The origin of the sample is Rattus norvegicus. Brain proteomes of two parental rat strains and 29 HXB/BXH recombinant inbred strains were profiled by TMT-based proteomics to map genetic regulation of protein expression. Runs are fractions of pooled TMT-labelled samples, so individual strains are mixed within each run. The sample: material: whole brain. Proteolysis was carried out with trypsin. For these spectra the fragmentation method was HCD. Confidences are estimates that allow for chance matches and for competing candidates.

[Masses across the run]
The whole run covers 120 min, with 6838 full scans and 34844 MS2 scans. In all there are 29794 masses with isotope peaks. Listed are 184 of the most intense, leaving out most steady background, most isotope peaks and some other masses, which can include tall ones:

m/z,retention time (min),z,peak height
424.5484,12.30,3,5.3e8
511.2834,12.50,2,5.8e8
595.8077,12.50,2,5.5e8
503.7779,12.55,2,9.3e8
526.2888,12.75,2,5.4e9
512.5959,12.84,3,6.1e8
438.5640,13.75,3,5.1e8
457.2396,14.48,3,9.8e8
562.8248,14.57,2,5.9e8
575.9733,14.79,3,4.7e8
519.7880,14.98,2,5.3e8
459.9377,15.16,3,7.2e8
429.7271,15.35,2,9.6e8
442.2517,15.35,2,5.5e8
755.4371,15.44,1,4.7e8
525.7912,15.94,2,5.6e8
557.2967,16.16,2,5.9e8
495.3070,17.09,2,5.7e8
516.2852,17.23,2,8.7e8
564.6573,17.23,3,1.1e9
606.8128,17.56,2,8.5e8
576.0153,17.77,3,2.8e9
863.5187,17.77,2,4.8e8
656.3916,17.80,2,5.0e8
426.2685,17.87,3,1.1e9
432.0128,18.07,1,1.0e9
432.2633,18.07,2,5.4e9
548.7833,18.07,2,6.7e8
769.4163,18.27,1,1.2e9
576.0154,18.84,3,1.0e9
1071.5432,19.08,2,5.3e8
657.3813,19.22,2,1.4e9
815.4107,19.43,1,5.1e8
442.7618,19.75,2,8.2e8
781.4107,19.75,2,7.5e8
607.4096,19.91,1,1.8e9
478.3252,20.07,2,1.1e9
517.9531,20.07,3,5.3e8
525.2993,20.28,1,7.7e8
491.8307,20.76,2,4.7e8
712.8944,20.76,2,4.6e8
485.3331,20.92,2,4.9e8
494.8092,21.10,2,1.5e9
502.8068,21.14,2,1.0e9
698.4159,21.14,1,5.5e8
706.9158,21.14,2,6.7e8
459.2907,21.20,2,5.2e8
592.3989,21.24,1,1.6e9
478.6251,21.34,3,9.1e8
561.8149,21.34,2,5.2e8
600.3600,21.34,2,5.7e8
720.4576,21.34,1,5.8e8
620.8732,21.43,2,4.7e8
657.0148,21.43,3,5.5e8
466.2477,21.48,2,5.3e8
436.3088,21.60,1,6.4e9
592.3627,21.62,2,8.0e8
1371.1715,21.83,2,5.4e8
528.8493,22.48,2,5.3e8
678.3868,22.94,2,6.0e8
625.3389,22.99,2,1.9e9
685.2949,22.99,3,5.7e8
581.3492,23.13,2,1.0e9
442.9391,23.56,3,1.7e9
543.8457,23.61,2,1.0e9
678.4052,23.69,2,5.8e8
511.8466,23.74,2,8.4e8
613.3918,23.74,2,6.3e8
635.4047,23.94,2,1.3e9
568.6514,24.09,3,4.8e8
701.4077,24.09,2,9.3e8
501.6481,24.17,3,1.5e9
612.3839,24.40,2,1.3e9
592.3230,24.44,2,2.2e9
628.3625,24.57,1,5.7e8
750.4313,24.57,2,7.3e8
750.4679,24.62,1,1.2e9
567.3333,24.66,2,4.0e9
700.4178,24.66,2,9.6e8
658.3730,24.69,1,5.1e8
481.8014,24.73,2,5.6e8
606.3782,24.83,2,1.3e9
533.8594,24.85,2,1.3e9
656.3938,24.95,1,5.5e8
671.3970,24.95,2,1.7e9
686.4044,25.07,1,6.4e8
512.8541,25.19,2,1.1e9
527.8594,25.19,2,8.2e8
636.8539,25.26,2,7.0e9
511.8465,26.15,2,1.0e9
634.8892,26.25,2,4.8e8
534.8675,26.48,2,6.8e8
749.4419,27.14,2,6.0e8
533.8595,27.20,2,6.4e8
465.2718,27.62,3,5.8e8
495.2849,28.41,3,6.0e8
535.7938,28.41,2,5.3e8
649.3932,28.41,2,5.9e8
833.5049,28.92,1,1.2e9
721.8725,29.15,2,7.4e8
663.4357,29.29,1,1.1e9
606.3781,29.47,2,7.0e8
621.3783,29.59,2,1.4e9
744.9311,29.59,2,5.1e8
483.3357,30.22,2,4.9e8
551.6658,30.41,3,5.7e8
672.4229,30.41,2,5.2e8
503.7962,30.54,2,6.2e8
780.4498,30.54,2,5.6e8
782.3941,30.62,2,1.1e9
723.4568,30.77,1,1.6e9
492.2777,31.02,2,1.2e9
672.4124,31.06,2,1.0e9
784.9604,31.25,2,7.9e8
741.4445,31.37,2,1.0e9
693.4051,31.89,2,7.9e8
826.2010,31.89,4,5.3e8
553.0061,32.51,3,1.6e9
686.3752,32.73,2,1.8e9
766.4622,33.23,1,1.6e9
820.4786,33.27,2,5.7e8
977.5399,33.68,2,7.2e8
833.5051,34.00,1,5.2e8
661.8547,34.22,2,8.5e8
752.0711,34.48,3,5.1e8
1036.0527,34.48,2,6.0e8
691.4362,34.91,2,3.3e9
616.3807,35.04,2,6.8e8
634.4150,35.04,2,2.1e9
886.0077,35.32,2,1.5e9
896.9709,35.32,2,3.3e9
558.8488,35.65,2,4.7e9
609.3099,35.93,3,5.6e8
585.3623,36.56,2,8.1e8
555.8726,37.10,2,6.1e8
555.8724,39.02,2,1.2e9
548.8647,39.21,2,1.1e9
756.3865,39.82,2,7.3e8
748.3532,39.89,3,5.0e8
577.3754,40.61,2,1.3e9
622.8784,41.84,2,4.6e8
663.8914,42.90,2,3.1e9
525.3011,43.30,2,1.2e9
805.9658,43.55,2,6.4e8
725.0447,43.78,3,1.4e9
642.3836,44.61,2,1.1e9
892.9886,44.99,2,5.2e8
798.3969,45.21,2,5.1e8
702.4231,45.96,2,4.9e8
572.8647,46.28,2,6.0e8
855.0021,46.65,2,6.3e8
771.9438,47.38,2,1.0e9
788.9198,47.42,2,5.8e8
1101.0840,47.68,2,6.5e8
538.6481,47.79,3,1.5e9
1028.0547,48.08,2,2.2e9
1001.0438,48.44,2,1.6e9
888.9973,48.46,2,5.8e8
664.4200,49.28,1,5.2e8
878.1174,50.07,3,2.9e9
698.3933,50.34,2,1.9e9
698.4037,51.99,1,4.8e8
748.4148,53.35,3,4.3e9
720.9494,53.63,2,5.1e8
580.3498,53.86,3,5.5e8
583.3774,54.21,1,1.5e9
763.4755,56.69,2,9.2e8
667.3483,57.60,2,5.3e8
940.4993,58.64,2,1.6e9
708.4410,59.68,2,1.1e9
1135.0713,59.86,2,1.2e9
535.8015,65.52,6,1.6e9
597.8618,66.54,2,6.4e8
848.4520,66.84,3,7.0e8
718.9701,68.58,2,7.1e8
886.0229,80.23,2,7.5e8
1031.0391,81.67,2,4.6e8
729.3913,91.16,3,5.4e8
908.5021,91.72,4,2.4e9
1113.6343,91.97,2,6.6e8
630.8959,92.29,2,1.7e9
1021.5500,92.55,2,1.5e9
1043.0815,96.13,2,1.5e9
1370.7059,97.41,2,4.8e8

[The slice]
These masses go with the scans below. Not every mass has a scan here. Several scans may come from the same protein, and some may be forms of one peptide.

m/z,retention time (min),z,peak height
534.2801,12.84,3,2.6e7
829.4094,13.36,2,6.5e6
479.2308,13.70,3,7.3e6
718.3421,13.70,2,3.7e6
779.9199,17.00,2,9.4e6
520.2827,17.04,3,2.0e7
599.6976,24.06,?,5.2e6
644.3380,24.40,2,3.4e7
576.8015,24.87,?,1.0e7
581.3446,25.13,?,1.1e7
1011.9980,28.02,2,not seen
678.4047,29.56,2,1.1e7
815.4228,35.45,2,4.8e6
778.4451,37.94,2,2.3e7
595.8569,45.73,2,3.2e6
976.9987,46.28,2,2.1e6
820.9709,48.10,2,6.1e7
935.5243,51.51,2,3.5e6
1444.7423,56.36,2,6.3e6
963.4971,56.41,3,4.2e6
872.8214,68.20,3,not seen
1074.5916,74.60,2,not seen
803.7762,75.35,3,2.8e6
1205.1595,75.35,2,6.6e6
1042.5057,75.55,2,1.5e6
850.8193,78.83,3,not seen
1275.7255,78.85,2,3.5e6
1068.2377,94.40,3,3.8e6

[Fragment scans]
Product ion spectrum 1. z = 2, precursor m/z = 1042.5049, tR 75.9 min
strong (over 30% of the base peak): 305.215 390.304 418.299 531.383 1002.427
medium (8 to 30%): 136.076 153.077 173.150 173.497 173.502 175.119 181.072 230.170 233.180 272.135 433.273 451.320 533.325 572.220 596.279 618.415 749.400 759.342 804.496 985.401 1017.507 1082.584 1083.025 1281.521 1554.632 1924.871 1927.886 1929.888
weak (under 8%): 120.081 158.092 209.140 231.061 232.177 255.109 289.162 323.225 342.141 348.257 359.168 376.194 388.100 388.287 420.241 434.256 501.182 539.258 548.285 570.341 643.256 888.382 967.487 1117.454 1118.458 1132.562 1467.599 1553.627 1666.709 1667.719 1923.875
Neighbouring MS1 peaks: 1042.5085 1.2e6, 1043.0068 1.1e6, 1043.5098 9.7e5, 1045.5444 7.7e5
What each peak is: y1 175.119 | y2 289.162 | y3 376.194 | y4 539.258 | y5 596.279 | y6 759.342 | y7 888.382 | y8 1002.427 | y9 1117.454 | y12 1553.627 | y13 1666.709 | b1 418.299 | b2 531.383 | b3 618.415 | b4 804.496 | b6 1082.584 | y1-NH3 158.092 | y2-NH3 272.135 | y3-NH3 359.168 | y8-NH3 985.401 | a1 390.304 | imm(Y) 136.076 | tag ion 305.215 | y13 isotope 1667.719
Leading candidate: [TMTpro]-LISWYDNEYGYSNR
Probability: 99%
From: Glyceraldehyde-3-phosphate dehydrogenase (Gapdh, P04797)

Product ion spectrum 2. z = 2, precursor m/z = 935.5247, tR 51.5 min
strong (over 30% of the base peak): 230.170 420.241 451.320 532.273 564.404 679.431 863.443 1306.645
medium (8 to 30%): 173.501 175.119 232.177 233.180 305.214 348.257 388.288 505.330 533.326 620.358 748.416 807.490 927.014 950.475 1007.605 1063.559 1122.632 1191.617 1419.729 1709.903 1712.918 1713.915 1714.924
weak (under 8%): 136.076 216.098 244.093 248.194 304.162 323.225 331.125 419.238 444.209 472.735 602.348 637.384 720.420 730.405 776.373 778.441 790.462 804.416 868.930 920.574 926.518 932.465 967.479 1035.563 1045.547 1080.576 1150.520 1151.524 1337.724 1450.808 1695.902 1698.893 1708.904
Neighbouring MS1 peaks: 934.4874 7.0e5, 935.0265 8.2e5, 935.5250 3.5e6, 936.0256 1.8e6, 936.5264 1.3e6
What each peak is: y1 451.320 | y2 564.404 | y3 679.431 | y4 807.490 | y5 920.574 | y6 1007.605 | y7 1122.632 | y9 1337.724 | y10 1450.808 | b1 420.241 | b2 533.326 | b3 620.358 | b4 748.416 | b5 863.443 | b6 950.475 | b7 1063.559 | b8 1191.617 | b9 1306.645 | b10 1419.729 | y4-NH3 790.462 | b3-H2O 602.348 | b4-H2O 730.405 | b6-H2O 932.465 | b7-H2O 1045.547 | a2 505.330 | a4 720.420 | a7 1035.563 | prec-H2O²⁺ 926.518 | prec-NH3²⁺ 927.014 | internal SQ 216.098 | internal QD 244.093 | internal SQD 331.125 | internal ISQD 444.209 | tag ion 305.214
Leading candidate: [TMTpro]-DISQDSLQDIK[TMTpro]
Probability: 99%
From: RBR-type E3 ubiquitin transferase (Arih1, A0A8I5ZSJ6)

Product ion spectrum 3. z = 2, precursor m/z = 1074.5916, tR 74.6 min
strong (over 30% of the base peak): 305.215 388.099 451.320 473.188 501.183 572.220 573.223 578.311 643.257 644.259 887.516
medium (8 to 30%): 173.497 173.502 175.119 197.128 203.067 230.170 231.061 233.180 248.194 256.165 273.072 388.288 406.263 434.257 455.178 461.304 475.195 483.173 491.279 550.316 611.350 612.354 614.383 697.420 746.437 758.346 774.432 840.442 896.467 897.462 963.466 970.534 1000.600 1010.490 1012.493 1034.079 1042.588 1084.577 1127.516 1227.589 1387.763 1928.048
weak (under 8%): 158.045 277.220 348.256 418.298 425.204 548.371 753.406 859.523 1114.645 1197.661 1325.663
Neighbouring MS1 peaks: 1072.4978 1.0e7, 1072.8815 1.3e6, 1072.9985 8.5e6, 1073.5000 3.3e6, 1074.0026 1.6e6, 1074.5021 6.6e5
What each peak is: y1 451.320 | y2 614.383 | b1 434.257 | b2 491.279 | b3 578.311 | b5 774.432 | b6 887.516 | b7 1000.600 | b8 1114.645 | b10 1387.763 | y3-CH4SO 697.420 | y5-CH4SO 970.534 | y6-CH4SO 1084.577 | y7-CH4SO 1197.661 | a1 406.263 | a3 550.316 | a5 746.437 | a6 859.523 | prec-CH4SO²⁺ 1042.588 | tag ion 305.215
Leading candidate: [TMTpro]-EGSPVLLNC[Carbamidomethyl]LM[Oxidation]YK[TMTpro]
Probability: 99%
From: Dolichyl-diphosphooligosaccharide--protein glycosyltransferase subunit STT3A (Stt3a, A0A8I6AND0)

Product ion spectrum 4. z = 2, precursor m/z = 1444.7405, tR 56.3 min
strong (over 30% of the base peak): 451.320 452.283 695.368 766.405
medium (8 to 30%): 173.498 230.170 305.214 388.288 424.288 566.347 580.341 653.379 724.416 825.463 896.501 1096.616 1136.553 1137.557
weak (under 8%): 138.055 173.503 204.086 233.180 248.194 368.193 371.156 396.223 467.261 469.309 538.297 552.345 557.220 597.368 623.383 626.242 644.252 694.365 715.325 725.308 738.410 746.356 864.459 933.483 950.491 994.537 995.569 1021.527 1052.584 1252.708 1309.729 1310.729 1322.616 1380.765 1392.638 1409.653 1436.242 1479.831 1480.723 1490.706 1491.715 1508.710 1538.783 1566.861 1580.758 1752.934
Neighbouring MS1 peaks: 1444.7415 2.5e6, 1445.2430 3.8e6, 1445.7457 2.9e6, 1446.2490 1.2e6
What each peak is: y1 451.320 | y2 566.347 | y3 653.379 | y4 724.416 | y5 825.463 | y6 896.501 | y7 995.569 | y8 1096.616 | y10 1252.708 | y11 1309.729 | y12 1380.765 | y13 1479.831 | y14 1566.861 | y16 1752.934 | b1 452.283 | b2 580.341 | b3 695.368 | b4 766.405 | b6 950.491 | b7 1021.527 | b8 1136.553 | b10 1322.616 | b11 1409.653 | b12 1508.710 | b12-H2O 1490.706 | a1 424.288 | a2 552.345 | a4 738.410 | a12 1480.723 | internal DAPS 371.156 | internal PSADGE 557.220 | tag ion 305.214 | b8 isotope 1137.557 | y11 isotope 1310.729 | b12-H2O isotope 1491.715
Leading candidate: [TMTpro]-FQDAPSADGESVAGGVTVATASDK[TMTpro]
Probability: 99%
From: Calpastatin (Cast, P27321)

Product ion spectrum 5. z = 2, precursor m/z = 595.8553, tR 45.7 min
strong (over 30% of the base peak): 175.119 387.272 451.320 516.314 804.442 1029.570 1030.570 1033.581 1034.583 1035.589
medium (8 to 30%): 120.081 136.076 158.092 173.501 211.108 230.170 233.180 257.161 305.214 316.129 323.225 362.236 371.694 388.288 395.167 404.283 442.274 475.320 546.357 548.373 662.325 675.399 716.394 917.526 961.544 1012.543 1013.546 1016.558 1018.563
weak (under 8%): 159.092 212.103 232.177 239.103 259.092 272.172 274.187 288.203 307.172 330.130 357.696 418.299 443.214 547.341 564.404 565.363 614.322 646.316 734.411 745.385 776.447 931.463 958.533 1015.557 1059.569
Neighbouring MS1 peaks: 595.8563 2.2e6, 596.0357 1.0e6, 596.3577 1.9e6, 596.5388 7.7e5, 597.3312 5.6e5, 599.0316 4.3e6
What each peak is: y1 175.119 | y2 288.203 | y3 387.272 | y4 516.314 | y6 716.394 | b1 362.236 | b2 475.320 | b4 675.399 | b5 804.442 | y1-NH3 158.092 | a5 776.447 | internal EAE 330.130 | internal LEAE 443.214 | tag ion 305.214
Leading candidate: [TMTpro]-GLEAEVLR
Probability: 95%
From: Myosin heavy chain 14 (Myh14, A0A8I6A9A3)

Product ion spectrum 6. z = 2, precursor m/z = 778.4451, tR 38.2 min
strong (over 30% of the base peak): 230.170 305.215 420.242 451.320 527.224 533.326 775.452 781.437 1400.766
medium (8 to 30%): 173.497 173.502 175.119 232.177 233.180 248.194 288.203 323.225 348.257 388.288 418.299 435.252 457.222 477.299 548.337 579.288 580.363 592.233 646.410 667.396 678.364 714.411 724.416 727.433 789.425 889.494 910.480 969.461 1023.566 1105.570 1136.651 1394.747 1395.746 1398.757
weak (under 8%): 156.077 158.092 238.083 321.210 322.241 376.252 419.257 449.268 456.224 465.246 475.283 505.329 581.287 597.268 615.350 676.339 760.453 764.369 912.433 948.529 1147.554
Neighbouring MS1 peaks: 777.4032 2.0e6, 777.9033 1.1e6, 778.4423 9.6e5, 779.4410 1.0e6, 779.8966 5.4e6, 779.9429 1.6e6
What each peak is: y1 451.320 | y2 580.363 | y3 667.396 | y4 724.416 | y5 781.437 | y6 910.480 | y7 1023.566 | y8 1136.651 | b1 420.242 | b2 533.326 | b3 646.410 | b4 775.452 | b6 889.494 | b8 1105.570 | a2 505.329 | tag ion 305.215
Leading candidate: [TMTpro]-DILEGGSEK[TMTpro]
Probability: 99%
From: Synaptotagmin-3 (Syt3, P40748)

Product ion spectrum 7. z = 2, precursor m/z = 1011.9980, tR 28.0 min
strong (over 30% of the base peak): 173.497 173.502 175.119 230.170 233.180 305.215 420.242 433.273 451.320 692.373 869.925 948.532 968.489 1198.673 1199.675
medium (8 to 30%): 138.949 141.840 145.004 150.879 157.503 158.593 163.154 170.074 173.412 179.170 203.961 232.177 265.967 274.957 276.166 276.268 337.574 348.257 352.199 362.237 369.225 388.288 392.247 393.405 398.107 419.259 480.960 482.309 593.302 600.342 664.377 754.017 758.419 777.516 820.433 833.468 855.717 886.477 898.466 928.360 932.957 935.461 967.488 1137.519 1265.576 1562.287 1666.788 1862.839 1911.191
What each peak is: y1 451.320 | y3 758.419 | y4 886.477 | b1 433.273 | b2 593.302 | b3 692.373 | b4 820.433 | b5 935.461 | b7 1137.519 | b8 1265.576 | a3 664.377 | tag ion 305.215
Leading candidate: [TMTpro]-QC[Carbamidomethyl]VQDSDQC[Carbamidomethyl]FK[TMTpro]
Probability: 99%
From: Neurogenic locus notch homolog protein 2 (Notch2, Q9QW30)

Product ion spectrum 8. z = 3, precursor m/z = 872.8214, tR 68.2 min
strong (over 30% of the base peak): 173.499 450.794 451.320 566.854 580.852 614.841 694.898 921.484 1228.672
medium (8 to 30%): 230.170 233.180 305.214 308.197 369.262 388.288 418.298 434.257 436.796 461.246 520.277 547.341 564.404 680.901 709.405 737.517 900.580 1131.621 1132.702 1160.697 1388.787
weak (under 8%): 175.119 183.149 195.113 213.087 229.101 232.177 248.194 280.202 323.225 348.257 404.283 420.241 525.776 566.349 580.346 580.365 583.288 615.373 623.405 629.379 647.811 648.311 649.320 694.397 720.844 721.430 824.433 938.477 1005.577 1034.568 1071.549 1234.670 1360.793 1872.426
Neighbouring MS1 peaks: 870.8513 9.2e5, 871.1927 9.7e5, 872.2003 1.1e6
What each peak is: y1 451.320 | y2 580.365 | y3 709.405 | y4 824.433 | y5 921.484 | y5²⁺ 461.246 | y6 1034.568 | y7 1131.621 | y8 1228.672 | y8²⁺ 614.841 | b1 737.517 | b1²⁺ 369.262 | b2 900.580 | b2²⁺ 450.794 | b4 1160.697 | b4²⁺ 580.852 | b5²⁺ 629.379 | b6 1388.787 | b6²⁺ 694.898 | a4 1132.702 | a6 1360.793 | internal PP 195.113 | internal PD 213.087 | internal PM 229.101 | internal PPL 308.197 | internal PPLPD 520.277 | internal PPLPDE 649.320 | tag ion 305.214
Leading candidate: [TMTpro]-K[TMTpro]YPYPMPPLPDEEK[TMTpro]
Probability: 99%
From: ADAM metallopeptidase domain 22 (Adam22, M0R5P8)

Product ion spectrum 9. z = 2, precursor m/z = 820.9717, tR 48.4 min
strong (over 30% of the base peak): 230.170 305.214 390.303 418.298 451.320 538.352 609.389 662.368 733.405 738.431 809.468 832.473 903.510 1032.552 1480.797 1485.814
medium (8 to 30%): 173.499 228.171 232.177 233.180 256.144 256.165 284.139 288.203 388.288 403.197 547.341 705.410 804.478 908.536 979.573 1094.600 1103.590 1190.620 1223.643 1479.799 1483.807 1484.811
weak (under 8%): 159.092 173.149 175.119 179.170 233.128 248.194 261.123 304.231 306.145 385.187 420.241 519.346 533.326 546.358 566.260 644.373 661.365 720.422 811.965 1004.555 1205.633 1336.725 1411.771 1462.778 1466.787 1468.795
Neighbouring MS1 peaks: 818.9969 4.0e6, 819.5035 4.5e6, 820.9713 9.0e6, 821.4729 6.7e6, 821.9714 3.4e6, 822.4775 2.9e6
What each peak is: y1 451.320 | y2 538.352 | y3 609.389 | y4 738.431 | y5 809.468 | y6 908.536 | y7 979.573 | y8 1094.600 | y9 1223.643 | b1 418.298 | b2 547.341 | b3 662.368 | b4 733.405 | b5 832.473 | b6 903.510 | b7 1032.552 | b8 1103.590 | b9 1190.620 | y4-H2O 720.422 | y9-H2O 1205.633 | a1 390.303 | a2 519.346 | a4 705.410 | a5 804.478 | a7 1004.555 | prec-H2O²⁺ 811.965 | tag ion 305.214
Leading candidate: [TMTpro]-LEDAVAEASK[TMTpro]
Probability: 99%
From: Serine/threonine-protein kinase MRCK beta (Cdc42bpb, Q7TT49)

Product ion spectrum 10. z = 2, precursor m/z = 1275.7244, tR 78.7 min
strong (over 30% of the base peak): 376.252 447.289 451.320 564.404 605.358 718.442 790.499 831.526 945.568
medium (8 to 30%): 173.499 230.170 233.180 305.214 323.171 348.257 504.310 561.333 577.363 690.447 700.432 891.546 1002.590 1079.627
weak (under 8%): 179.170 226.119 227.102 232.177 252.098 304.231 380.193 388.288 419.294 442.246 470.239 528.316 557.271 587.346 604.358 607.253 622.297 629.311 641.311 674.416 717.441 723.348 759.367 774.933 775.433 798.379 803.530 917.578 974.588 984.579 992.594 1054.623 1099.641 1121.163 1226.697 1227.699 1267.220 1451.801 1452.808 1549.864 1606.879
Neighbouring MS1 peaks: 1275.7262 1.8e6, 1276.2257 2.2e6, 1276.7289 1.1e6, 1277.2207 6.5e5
What each peak is: y1 451.320 | y2 564.404 | y4 790.499 | y5 891.546 | y6 992.594 | y7 1079.627 | y8 1226.697 | y10 1451.801 | y11²⁺ 774.933 | b1 376.252 | b2 447.289 | b3 504.310 | b4 605.358 | b5 718.442 | b6 831.526 | b7 945.568 | b8 1002.590 | b9 1099.641 | y6-H2O 974.588 | b4-H2O 587.346 | b5-H2O 700.432 | b8-H2O 984.579 | a1 348.257 | a2 419.294 | a4 577.363 | a5 690.447 | a6 803.530 | a7 917.578 | prec-NH3²⁺ 1267.220 | internal PQ 226.119 | internal PE 227.102 | internal PPQ 323.171 | internal GPPQ 380.193 | internal PPQF 470.239 | internal PPQFS 557.271 | tag ion 305.214 | y11²⁺ isotope 775.433 | y8 isotope 1227.699
Leading candidate: [TMTpro]-AAGTLLNGPPQFSTTPEIK[TMTpro]
Probability: 99%
From: CCR4-NOT transcription complex, subunit 3 (Cnot3, D3ZUV9)

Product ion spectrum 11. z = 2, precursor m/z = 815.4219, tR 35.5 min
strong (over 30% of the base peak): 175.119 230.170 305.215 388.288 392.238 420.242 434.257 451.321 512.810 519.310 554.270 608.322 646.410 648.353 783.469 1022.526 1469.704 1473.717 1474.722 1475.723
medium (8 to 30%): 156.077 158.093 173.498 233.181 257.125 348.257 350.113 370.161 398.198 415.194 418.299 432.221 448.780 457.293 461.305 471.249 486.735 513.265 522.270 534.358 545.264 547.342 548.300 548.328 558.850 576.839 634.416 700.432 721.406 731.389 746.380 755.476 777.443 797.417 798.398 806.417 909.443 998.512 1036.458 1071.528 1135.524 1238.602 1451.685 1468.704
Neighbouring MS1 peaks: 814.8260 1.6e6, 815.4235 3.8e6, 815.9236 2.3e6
What each peak is: y1 175.119 | y4 432.221 | y8 746.380 | y9 909.443 | y10 1022.526 | y12 1238.602 | b3 608.322 | b4 721.406 | b7 998.512 | y1-NH3 158.093 | y4-NH3 415.194 | prec-H2O²⁺ 806.417 | tag ion 305.215
Leading candidate: [TMTpro]-STDIYGGLSGAER
Probability: 99%
From: RCG31274 (Klhdc7a, A6ITN4)

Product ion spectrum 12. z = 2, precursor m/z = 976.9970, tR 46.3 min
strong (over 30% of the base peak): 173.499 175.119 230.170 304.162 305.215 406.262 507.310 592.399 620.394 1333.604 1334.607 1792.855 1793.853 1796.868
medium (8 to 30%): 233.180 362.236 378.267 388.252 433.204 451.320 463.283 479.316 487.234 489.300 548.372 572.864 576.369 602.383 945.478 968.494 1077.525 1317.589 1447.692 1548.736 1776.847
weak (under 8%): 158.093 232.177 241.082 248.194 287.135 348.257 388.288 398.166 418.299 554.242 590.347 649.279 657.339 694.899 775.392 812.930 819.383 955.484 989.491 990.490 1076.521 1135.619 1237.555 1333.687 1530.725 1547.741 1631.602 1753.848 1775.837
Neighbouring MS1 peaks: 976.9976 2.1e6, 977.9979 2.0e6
What each peak is: y1 175.119 | y2 304.162 | y3 433.204 | y5 649.279 | y7 819.383 | y9 989.491 | y10 1076.521 | y12 1333.604 | y14 1547.741 | b1 406.262 | b2 507.310 | b3 620.394 | y1-NH3 158.093 | y2-NH3 287.135 | b2-H2O 489.300 | b3-H2O 602.383 | a1 378.267 | a2 479.316 | a3 592.399 | prec-NH3²⁺ 968.494 | tag ion 305.215 | y9 isotope 990.490
Leading candidate: [TMTpro]-TTLPC[Carbamidomethyl]SGLGISEEER
Probability: 99%
From: NFX1-type zinc finger-containing protein 1 (Znfx1, Q7TP99)

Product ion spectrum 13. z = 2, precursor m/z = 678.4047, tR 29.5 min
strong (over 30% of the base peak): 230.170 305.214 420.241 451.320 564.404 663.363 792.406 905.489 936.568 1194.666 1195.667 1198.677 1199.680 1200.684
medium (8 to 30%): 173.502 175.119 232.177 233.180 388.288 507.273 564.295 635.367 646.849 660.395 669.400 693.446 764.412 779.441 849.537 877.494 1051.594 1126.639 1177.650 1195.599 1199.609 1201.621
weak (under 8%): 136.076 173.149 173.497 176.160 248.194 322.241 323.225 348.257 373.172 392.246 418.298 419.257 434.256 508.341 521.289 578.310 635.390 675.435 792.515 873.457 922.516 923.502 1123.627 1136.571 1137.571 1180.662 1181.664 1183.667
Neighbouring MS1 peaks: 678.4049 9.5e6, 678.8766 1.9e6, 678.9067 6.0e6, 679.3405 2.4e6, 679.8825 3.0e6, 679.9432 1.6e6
What each peak is: y1 451.320 | y2 564.404 | y3 693.446 | y4 792.515 | y5 849.537 | y6 936.568 | b1 420.241 | b2 507.273 | b3 564.295 | b4 663.363 | b5 792.406 | b6 905.489 | y3-H2O 675.435 | a1 392.246 | a4 635.367 | a5 764.412 | a6 877.494 | prec-H2O²⁺ 669.400 | internal SGVE 373.172 | tag ion 305.214
Leading candidate: [TMTpro]-DSGVEIK[TMTpro]
Probability: 99%
From: Bromodomain containing 8 (Brd8, A0A8I6ATL0)

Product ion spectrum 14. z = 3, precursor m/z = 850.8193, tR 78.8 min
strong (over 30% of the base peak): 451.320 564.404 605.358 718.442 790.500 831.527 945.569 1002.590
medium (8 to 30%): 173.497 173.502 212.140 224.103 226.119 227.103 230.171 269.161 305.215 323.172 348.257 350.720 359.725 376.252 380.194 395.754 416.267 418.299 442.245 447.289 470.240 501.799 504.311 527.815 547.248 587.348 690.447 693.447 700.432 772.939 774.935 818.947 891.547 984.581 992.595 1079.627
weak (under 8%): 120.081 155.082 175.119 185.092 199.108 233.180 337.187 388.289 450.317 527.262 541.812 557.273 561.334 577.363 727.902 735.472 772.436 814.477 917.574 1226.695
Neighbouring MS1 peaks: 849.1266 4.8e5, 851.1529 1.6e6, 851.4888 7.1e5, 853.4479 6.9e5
Same neutral mass as scan 10, at another charge and at about the same time. The peaks in common include scan 10's y1, y2, y4, y5, y6, y7, y8 and y11²⁺.
What each peak is: y1 451.320 | y2 564.404 | y3 693.447 | y4 790.500 | y4²⁺ 395.754 | y5 891.547 | y6 992.595 | y7 1079.627 | y8 1226.695 | y11²⁺ 774.935 | b1 376.252 | b2 447.289 | b3 504.311 | b4 605.358 | b5 718.442 | b6 831.527 | b7 945.569 | b8 1002.590 | b4-H2O 587.348 | b5-H2O 700.432 | b8-H2O 984.581 | a1 348.257 | a4 577.363 | a5 690.447 | a7 917.574 | internal GP 155.082 | internal TP 199.108 | internal PQ 226.119 | internal PE 227.103 | internal PPQ 323.172 | internal GPPQ 380.194 | internal PPQF 470.240 | internal PPQFS 557.273 | imm(F) 120.081 | tag ion 305.215
Leading candidate: [TMTpro]-AAGTLLNGPPQFSTTPEIK[TMTpro]
Probability: 99%
From: CCR4-NOT transcription complex, subunit 3 (Cnot3, D3ZUV9)

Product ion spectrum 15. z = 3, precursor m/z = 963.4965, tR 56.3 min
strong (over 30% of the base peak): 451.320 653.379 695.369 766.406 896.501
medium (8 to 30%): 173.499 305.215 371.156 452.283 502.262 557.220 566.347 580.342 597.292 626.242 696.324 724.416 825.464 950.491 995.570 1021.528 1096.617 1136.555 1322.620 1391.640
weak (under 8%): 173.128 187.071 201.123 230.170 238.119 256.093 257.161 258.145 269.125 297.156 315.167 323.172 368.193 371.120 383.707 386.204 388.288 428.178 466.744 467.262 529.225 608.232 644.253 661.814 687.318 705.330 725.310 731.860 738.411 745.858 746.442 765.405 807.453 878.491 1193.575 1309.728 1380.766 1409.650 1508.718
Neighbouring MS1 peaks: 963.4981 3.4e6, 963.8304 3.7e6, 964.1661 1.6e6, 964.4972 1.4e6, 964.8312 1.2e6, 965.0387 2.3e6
The same neutral mass as scan 4, at another charge and at about the same time. Shared peaks include that scan's y3, y4, y5, y6, y7, y8, y11 and y12.
What each peak is: y1 451.320 | y2 566.347 | y3 653.379 | y4 724.416 | y5 825.464 | y6 896.501 | y7 995.570 | y8 1096.617 | y11 1309.728 | y12 1380.766 | b1 452.283 | b2 580.342 | b3 695.369 | b4 766.406 | b6 950.491 | b7 1021.528 | b8 1136.555 | b9 1193.575 | b10 1322.620 | b11 1409.650 | b12 1508.718 | y5-H2O 807.453 | y6-H2O 878.491 | b11-H2O 1391.640 | a4 738.411 | internal VT-CO 173.128 | internal DA 187.071 | internal VT 201.123 | internal SVA 258.145 | internal SVAG 315.167 | internal DAPS 371.156 | internal PSADG 428.178 | internal PSADGE 557.220 | tag ion 305.215
Leading candidate: [TMTpro]-FQDAPSADGESVAGGVTVATASDK[TMTpro]
Probability: 99%
From: Calpastatin (Cast, P27321)

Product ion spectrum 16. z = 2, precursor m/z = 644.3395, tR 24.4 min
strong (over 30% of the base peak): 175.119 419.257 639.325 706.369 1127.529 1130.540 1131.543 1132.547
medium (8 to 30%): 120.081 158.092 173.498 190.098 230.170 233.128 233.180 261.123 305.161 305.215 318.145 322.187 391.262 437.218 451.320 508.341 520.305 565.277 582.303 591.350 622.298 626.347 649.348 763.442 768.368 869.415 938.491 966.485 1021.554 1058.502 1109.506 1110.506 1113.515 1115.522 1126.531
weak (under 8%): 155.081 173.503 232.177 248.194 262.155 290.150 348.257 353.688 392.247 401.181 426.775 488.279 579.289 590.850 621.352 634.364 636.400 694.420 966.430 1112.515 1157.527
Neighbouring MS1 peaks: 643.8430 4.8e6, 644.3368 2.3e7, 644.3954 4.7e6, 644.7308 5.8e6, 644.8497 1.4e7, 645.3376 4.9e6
What each peak is: y1 175.119 | y2 322.187 | y4 582.303 | y5 639.325 | y6 768.368 | y7 869.415 | b1 419.257 | b2 520.305 | b3 649.348 | b4 706.369 | b6 966.485 | y1-NH3 158.092 | y2-NH3 305.161 | y4-NH3 565.277 | y5-NH3 622.298 | a1 391.262 | a3 621.352 | a6 938.491 | internal GPY 318.145 | imm(F) 120.081 | tag ion 305.215
Leading candidate: [TMTpro]-NTEGPYFR
Probability: 99%
From: ADAM metallopeptidase domain 22 (Adam22, M0R5P8)

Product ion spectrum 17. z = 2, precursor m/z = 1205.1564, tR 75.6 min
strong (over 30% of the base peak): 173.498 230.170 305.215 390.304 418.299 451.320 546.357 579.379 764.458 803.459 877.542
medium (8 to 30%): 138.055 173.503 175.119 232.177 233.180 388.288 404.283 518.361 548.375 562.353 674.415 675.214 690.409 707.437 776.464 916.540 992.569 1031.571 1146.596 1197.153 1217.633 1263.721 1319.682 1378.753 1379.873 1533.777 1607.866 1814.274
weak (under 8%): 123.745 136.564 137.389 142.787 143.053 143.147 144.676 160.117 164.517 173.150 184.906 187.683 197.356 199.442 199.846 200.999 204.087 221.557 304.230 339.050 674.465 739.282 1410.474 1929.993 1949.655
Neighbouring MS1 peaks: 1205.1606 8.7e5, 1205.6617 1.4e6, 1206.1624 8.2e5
What each peak is: y1 451.320 | y2 579.379 | y3 707.437 | y4 764.458 | y5 877.542 | y6 992.569 | y9 1263.721 | y10 1378.753 | b1 418.299 | b2 546.357 | b3 674.415 | b4 803.459 | b5 916.540 | b6 1031.571 | b7 1146.596 | b8 1217.633 | y2-NH3 562.353 | y3-NH3 690.409 | a1 390.304 | a2 518.361 | tag ion 305.215
Leading candidate: [TMTpro]-LQQELDDATVDLGQQK[TMTpro]
Probability: 99%
From: Myosin heavy chain 14 (Myh14, A0A8I6A9A3)

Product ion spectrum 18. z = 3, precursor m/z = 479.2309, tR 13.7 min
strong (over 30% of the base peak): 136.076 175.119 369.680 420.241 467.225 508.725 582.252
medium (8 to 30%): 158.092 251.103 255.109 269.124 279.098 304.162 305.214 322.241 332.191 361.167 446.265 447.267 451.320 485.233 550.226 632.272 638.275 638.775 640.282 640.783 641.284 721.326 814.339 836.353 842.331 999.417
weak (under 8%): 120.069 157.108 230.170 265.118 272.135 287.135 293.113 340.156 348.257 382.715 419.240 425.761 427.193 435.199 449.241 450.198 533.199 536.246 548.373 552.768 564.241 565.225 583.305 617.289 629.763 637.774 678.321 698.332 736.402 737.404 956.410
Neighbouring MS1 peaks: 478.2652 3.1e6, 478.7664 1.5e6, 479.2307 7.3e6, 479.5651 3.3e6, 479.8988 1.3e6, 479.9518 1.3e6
What each peak is: y1 175.119 | y2 304.162 | y3 467.225 | y4 582.252 | y5²⁺ 369.680 | y6²⁺ 427.193 | y7²⁺ 508.725 | b1 420.241 | b2 583.305 | b3 698.332 | b5²⁺ 485.233 | y1-H2O 157.108 | y1-NH3 158.092 | y2-NH3 287.135 | y3-NH3 450.198 | y4-H2O 564.241 | y4-NH3 565.225 | y5-NH3 721.326 | y5-NH3²⁺ 361.167 | y6-NH3 836.353 | y7-NH3 999.417 | internal YD-CO 251.103 | internal YE-CO 265.118 | internal DR 272.135 | internal YD 279.098 | internal YE 293.113 | internal YDR 435.199 | internal YDRD 550.226 | imm(Y) 136.076 | tag ion 305.214
Leading candidate: [TMTpro]-DYDRDYER
Probability: 99%
From: Tight junction protein 2 (Tjp2, A0ABK0LFN1)

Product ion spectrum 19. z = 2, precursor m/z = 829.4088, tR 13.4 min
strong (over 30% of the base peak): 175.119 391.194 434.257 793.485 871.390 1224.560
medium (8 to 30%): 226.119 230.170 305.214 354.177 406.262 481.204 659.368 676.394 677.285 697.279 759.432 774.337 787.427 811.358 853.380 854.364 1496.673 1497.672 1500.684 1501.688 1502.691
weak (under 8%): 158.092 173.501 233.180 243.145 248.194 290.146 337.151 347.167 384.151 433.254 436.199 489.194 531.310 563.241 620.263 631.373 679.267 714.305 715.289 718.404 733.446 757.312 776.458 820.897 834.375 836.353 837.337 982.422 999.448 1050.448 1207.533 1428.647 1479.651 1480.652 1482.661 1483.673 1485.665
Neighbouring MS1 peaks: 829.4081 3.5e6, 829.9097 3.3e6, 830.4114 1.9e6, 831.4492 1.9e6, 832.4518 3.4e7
What each peak is: y1 175.119 | y2 290.146 | y3 391.194 | y5 563.241 | y6 620.263 | y7 677.285 | y8 774.337 | y9 871.390 | y9²⁺ 436.199 | y10 999.448 | y12 1224.560 | b1 434.257 | b2 531.310 | b3 659.368 | b4 787.427 | y1-NH3 158.092 | y4-NH3 489.194 | y8-NH3 757.312 | y9-H2O 853.380 | y9-NH3 854.364 | y10-NH3 982.422 | y12-NH3 1207.533 | a1 406.262 | a3 631.373 | a4 759.432 | prec-NH3²⁺ 820.897 | internal PQ 226.119 | internal PQQ 354.177 | internal PGGGD 384.151 | internal PPGGGD 481.204 | tag ion 305.214
Leading candidate: [TMTpro]-EPQQPPGGGDTDR
Probability: 99%
From: TIAM Rac1 associated GEF 1 (Tiam1, A0ABK0LCY7)

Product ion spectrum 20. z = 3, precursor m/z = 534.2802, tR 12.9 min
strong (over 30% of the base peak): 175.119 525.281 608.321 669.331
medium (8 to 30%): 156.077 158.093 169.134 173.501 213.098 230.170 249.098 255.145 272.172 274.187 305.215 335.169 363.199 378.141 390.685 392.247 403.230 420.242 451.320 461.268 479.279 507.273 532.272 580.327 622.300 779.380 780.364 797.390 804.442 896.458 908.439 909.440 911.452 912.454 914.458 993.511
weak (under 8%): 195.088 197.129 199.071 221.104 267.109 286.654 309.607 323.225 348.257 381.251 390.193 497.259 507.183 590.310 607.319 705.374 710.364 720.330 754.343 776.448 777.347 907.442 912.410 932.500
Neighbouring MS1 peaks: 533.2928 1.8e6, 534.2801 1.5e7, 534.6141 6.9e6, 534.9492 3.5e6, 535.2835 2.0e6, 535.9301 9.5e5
What each peak is: y1 175.119 | y2 274.187 | y3 403.230 | y4 532.272 | y5 669.331 | y5²⁺ 335.169 | y6 797.390 | y7 896.458 | y8 993.511 | y8²⁺ 497.259 | b1 392.247 | b2 479.279 | b3 608.321 | b4 705.374 | b5 804.442 | b6 932.500 | y1-NH3 158.093 | y6-H2O 779.380 | y6-NH3 780.364 | y6-H2O²⁺ 390.193 | y6-NH3²⁺ 390.685 | b2-H2O 461.268 | b3-H2O 590.310 | a3 580.327 | a5 776.448 | internal PV-CO 169.134 | internal PV 197.129 | internal HE-H2O 249.098 | internal HE 267.109 | internal PVQHEE 720.330 | tag ion 305.215
Leading candidate: [TMTpro]-SSEPVQHEEVR
Probability: 99%
From: a variant or close relative of Tight junction protein 2 (Tjp2, A0ABK0LFN1)

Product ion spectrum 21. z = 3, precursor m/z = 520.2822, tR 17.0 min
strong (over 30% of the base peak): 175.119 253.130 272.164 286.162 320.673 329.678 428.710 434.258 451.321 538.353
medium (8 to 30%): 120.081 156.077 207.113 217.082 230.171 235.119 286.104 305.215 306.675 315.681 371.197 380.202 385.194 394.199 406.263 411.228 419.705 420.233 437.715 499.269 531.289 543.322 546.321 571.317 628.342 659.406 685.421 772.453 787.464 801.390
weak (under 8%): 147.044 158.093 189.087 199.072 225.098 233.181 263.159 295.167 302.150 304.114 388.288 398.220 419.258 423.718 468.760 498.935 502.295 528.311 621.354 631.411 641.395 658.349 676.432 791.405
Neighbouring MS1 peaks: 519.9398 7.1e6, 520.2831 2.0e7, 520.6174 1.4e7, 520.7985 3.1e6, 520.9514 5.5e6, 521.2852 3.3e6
What each peak is: y1 451.321 | y2 538.353 | y3 685.421 | y4 772.453 | b1 434.258 | b2 571.317 | b2²⁺ 286.162 | b3 658.349 | b3²⁺ 329.678 | b4²⁺ 394.199 | b5²⁺ 437.715 | b3-H2O²⁺ 320.673 | b4-H2O²⁺ 385.194 | b5-H2O²⁺ 428.710 | a1 406.263 | a2 543.322 | internal SE-CO 189.087 | internal SE-H2O 199.072 | internal SE 217.082 | internal HS 225.098 | internal SES-H2O 286.104 | internal SES 304.114 | imm(F) 120.081 | tag ion 305.215
Leading candidate: [TMTpro]-EHSESFSK[TMTpro]
Probability: 99%
From: Serine/threonine-protein kinase MRCK beta (Cdc42bpb, Q7TT49)

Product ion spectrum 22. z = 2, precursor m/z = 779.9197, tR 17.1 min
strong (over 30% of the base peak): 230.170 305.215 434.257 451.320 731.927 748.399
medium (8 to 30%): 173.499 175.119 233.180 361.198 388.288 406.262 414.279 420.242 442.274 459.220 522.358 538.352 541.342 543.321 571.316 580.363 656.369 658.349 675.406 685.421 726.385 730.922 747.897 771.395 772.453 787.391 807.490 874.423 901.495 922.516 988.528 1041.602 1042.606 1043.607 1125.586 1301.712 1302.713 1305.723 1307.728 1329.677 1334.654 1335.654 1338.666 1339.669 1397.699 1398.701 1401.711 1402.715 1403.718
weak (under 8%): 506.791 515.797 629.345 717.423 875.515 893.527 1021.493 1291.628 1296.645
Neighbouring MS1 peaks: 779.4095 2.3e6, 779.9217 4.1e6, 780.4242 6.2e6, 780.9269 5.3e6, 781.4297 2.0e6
The same neutral mass as scan 21, in a different charge state and at about the same time. Recurring here: that scan's b1, b2, b3, y1, y2, y3 and y4.
What each peak is: y1 451.320 | y2 538.352 | y3 685.421 | y4 772.453 | y5 901.495 | y6 988.528 | y7 1125.586 | b1 434.257 | b2 571.316 | b3 658.349 | b4 787.391 | b5 874.423 | b6 1021.493 | a1 406.262 | a2 543.321 | tag ion 305.215
Leading candidate: [TMTpro]-EHSESFSK[TMTpro]
Probability: 99%
From: Serine/threonine-protein kinase MRCK beta (Cdc42bpb, Q7TT49)

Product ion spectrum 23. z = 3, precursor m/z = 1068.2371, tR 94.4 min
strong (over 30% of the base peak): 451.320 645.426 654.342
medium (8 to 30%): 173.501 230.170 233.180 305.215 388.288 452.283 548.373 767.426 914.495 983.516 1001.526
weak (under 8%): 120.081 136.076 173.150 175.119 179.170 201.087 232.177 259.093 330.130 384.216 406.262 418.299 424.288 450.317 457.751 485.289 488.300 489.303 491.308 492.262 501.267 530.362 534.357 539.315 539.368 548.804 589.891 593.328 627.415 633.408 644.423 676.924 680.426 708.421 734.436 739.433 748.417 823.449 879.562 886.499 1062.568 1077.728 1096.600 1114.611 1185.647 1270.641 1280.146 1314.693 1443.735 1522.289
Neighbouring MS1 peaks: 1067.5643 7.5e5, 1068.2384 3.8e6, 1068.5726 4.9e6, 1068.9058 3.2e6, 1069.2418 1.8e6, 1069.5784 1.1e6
What each peak is: y1 451.320 | y2 548.373 | y3 645.426 | y4 1077.728 | y4²⁺ 539.368 | y5²⁺ 589.891 | y6²⁺ 633.408 | y7²⁺ 676.924 | y8²⁺ 734.436 | b1 452.283 | b2 539.315 | b3 654.342 | b4 767.426 | b5 914.495 | b6 1001.526 | b7 1114.611 | b8 1185.647 | b9 1314.693 | b10 1443.735 | y2-H2O 530.362 | y3-H2O 627.415 | b6-H2O 983.516 | b7-H2O 1096.600 | b17-H2O²⁺ 1270.641 | a1 424.288 | a4 739.433 | a5 886.499 | prec-NH3³⁺ 1062.568 | internal AE 201.087 | internal EE 259.093 | internal AEE 330.130 | internal TK[TMTpro] 534.357 | internal SSTK[TMTpro] 708.421 | imm(F) 120.081 | imm(Y) 136.076 | tag ion 305.215
Leading candidate: [TMTpro]-FSDLFSLAEEYEDSSTK[TMTpro]PPK[TMTpro]
Probability: 99%
From: Integrator complex subunit 3 (Ints3, D3ZUT9)

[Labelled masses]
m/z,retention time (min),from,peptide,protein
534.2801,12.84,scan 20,[TMTpro]-SSEPVQHEEVR,a variant or close relative of Tjp2
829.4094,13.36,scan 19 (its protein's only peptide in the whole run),[TMTpro]-EPQQPPGGGDTDR,Tiam1 (rests on one peptide)
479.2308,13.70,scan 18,[TMTpro]-DYDRDYER,Tjp2
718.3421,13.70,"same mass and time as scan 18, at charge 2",[TMTpro]-DYDRDYER,Tjp2
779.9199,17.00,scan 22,[TMTpro]-EHSESFSK[TMTpro],Cdc42bpb
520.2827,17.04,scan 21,[TMTpro]-EHSESFSK[TMTpro],Cdc42bpb
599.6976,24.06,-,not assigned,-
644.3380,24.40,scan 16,[TMTpro]-NTEGPYFR,Adam22
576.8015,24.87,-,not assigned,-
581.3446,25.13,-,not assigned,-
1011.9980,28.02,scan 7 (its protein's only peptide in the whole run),[TMTpro]-QC[Carbamidomethyl]VQDSDQC[Carbamidomethyl]FK[TMTpro],Notch2 (rests on one peptide)
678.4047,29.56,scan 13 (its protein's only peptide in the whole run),[TMTpro]-DSGVEIK[TMTpro],Brd8 (rests on one peptide)
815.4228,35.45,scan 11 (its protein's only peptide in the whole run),[TMTpro]-STDIYGGLSGAER,Klhdc7a (rests on one peptide)
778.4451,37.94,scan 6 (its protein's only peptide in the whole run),[TMTpro]-DILEGGSEK[TMTpro],Syt3 (rests on one peptide)
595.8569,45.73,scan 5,[TMTpro]-GLEAEVLR,Myh14
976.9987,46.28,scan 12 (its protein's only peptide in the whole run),[TMTpro]-TTLPC[Carbamidomethyl]SGLGISEEER,Znfx1 (rests on one peptide)
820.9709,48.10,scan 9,[TMTpro]-LEDAVAEASK[TMTpro],Cdc42bpb
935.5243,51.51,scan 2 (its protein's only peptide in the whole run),[TMTpro]-DISQDSLQDIK[TMTpro],Arih1 (rests on one peptide)
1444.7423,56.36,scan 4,[TMTpro]-FQDAPSADGESVAGGVTVATASDK[TMTpro],Cast
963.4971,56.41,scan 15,[TMTpro]-FQDAPSADGESVAGGVTVATASDK[TMTpro],Cast
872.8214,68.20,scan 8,[TMTpro]-K[TMTpro]YPYPMPPLPDEEK[TMTpro],Adam22
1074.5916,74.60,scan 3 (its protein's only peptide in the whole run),[TMTpro]-EGSPVLLNC[Carbamidomethyl]LM[Oxidation]YK[TMTpro],Stt3a (rests on one peptide)
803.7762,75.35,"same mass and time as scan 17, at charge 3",[TMTpro]-LQQELDDATVDLGQQK[TMTpro],Myh14
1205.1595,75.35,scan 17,[TMTpro]-LQQELDDATVDLGQQK[TMTpro],Myh14
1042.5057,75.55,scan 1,[TMTpro]-LISWYDNEYGYSNR,Gapdh
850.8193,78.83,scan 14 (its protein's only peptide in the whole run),[TMTpro]-AAGTLLNGPPQFSTTPEIK[TMTpro],Cnot3 (rests on one peptide)
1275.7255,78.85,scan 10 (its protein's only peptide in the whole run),[TMTpro]-AAGTLLNGPPQFSTTPEIK[TMTpro],Cnot3 (rests on one peptide)
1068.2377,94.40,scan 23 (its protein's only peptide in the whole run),[TMTpro]-FSDLFSLAEEYEDSSTK[TMTpro]PPK[TMTpro],Ints3 (rests on one peptide)

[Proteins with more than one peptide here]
- Scans 5 and 17: 2 peptides of Myosin heavy chain 14 (Myh14, A0A8I6A9A3). These scans cover residues 1487-1502 and 1746-1753 of its 2041 residues.
- Scans 8 and 16: 2 peptides of ADAM metallopeptidase domain 22 (Adam22, M0R5P8). These scans cover residues 907-914 and 934-947 of its 961 residues.
- Scans 9, 21 and 22: 2 peptides of Serine/threonine-protein kinase MRCK beta (Cdc42bpb, Q7TT49). These scans cover residues 633-642 and 648-655 of its 1713 residues.
- Scans 18 and 20: 2 peptides of Tight junction protein 2 (Tjp2, A0ABK0LFN1) or of its close relatives.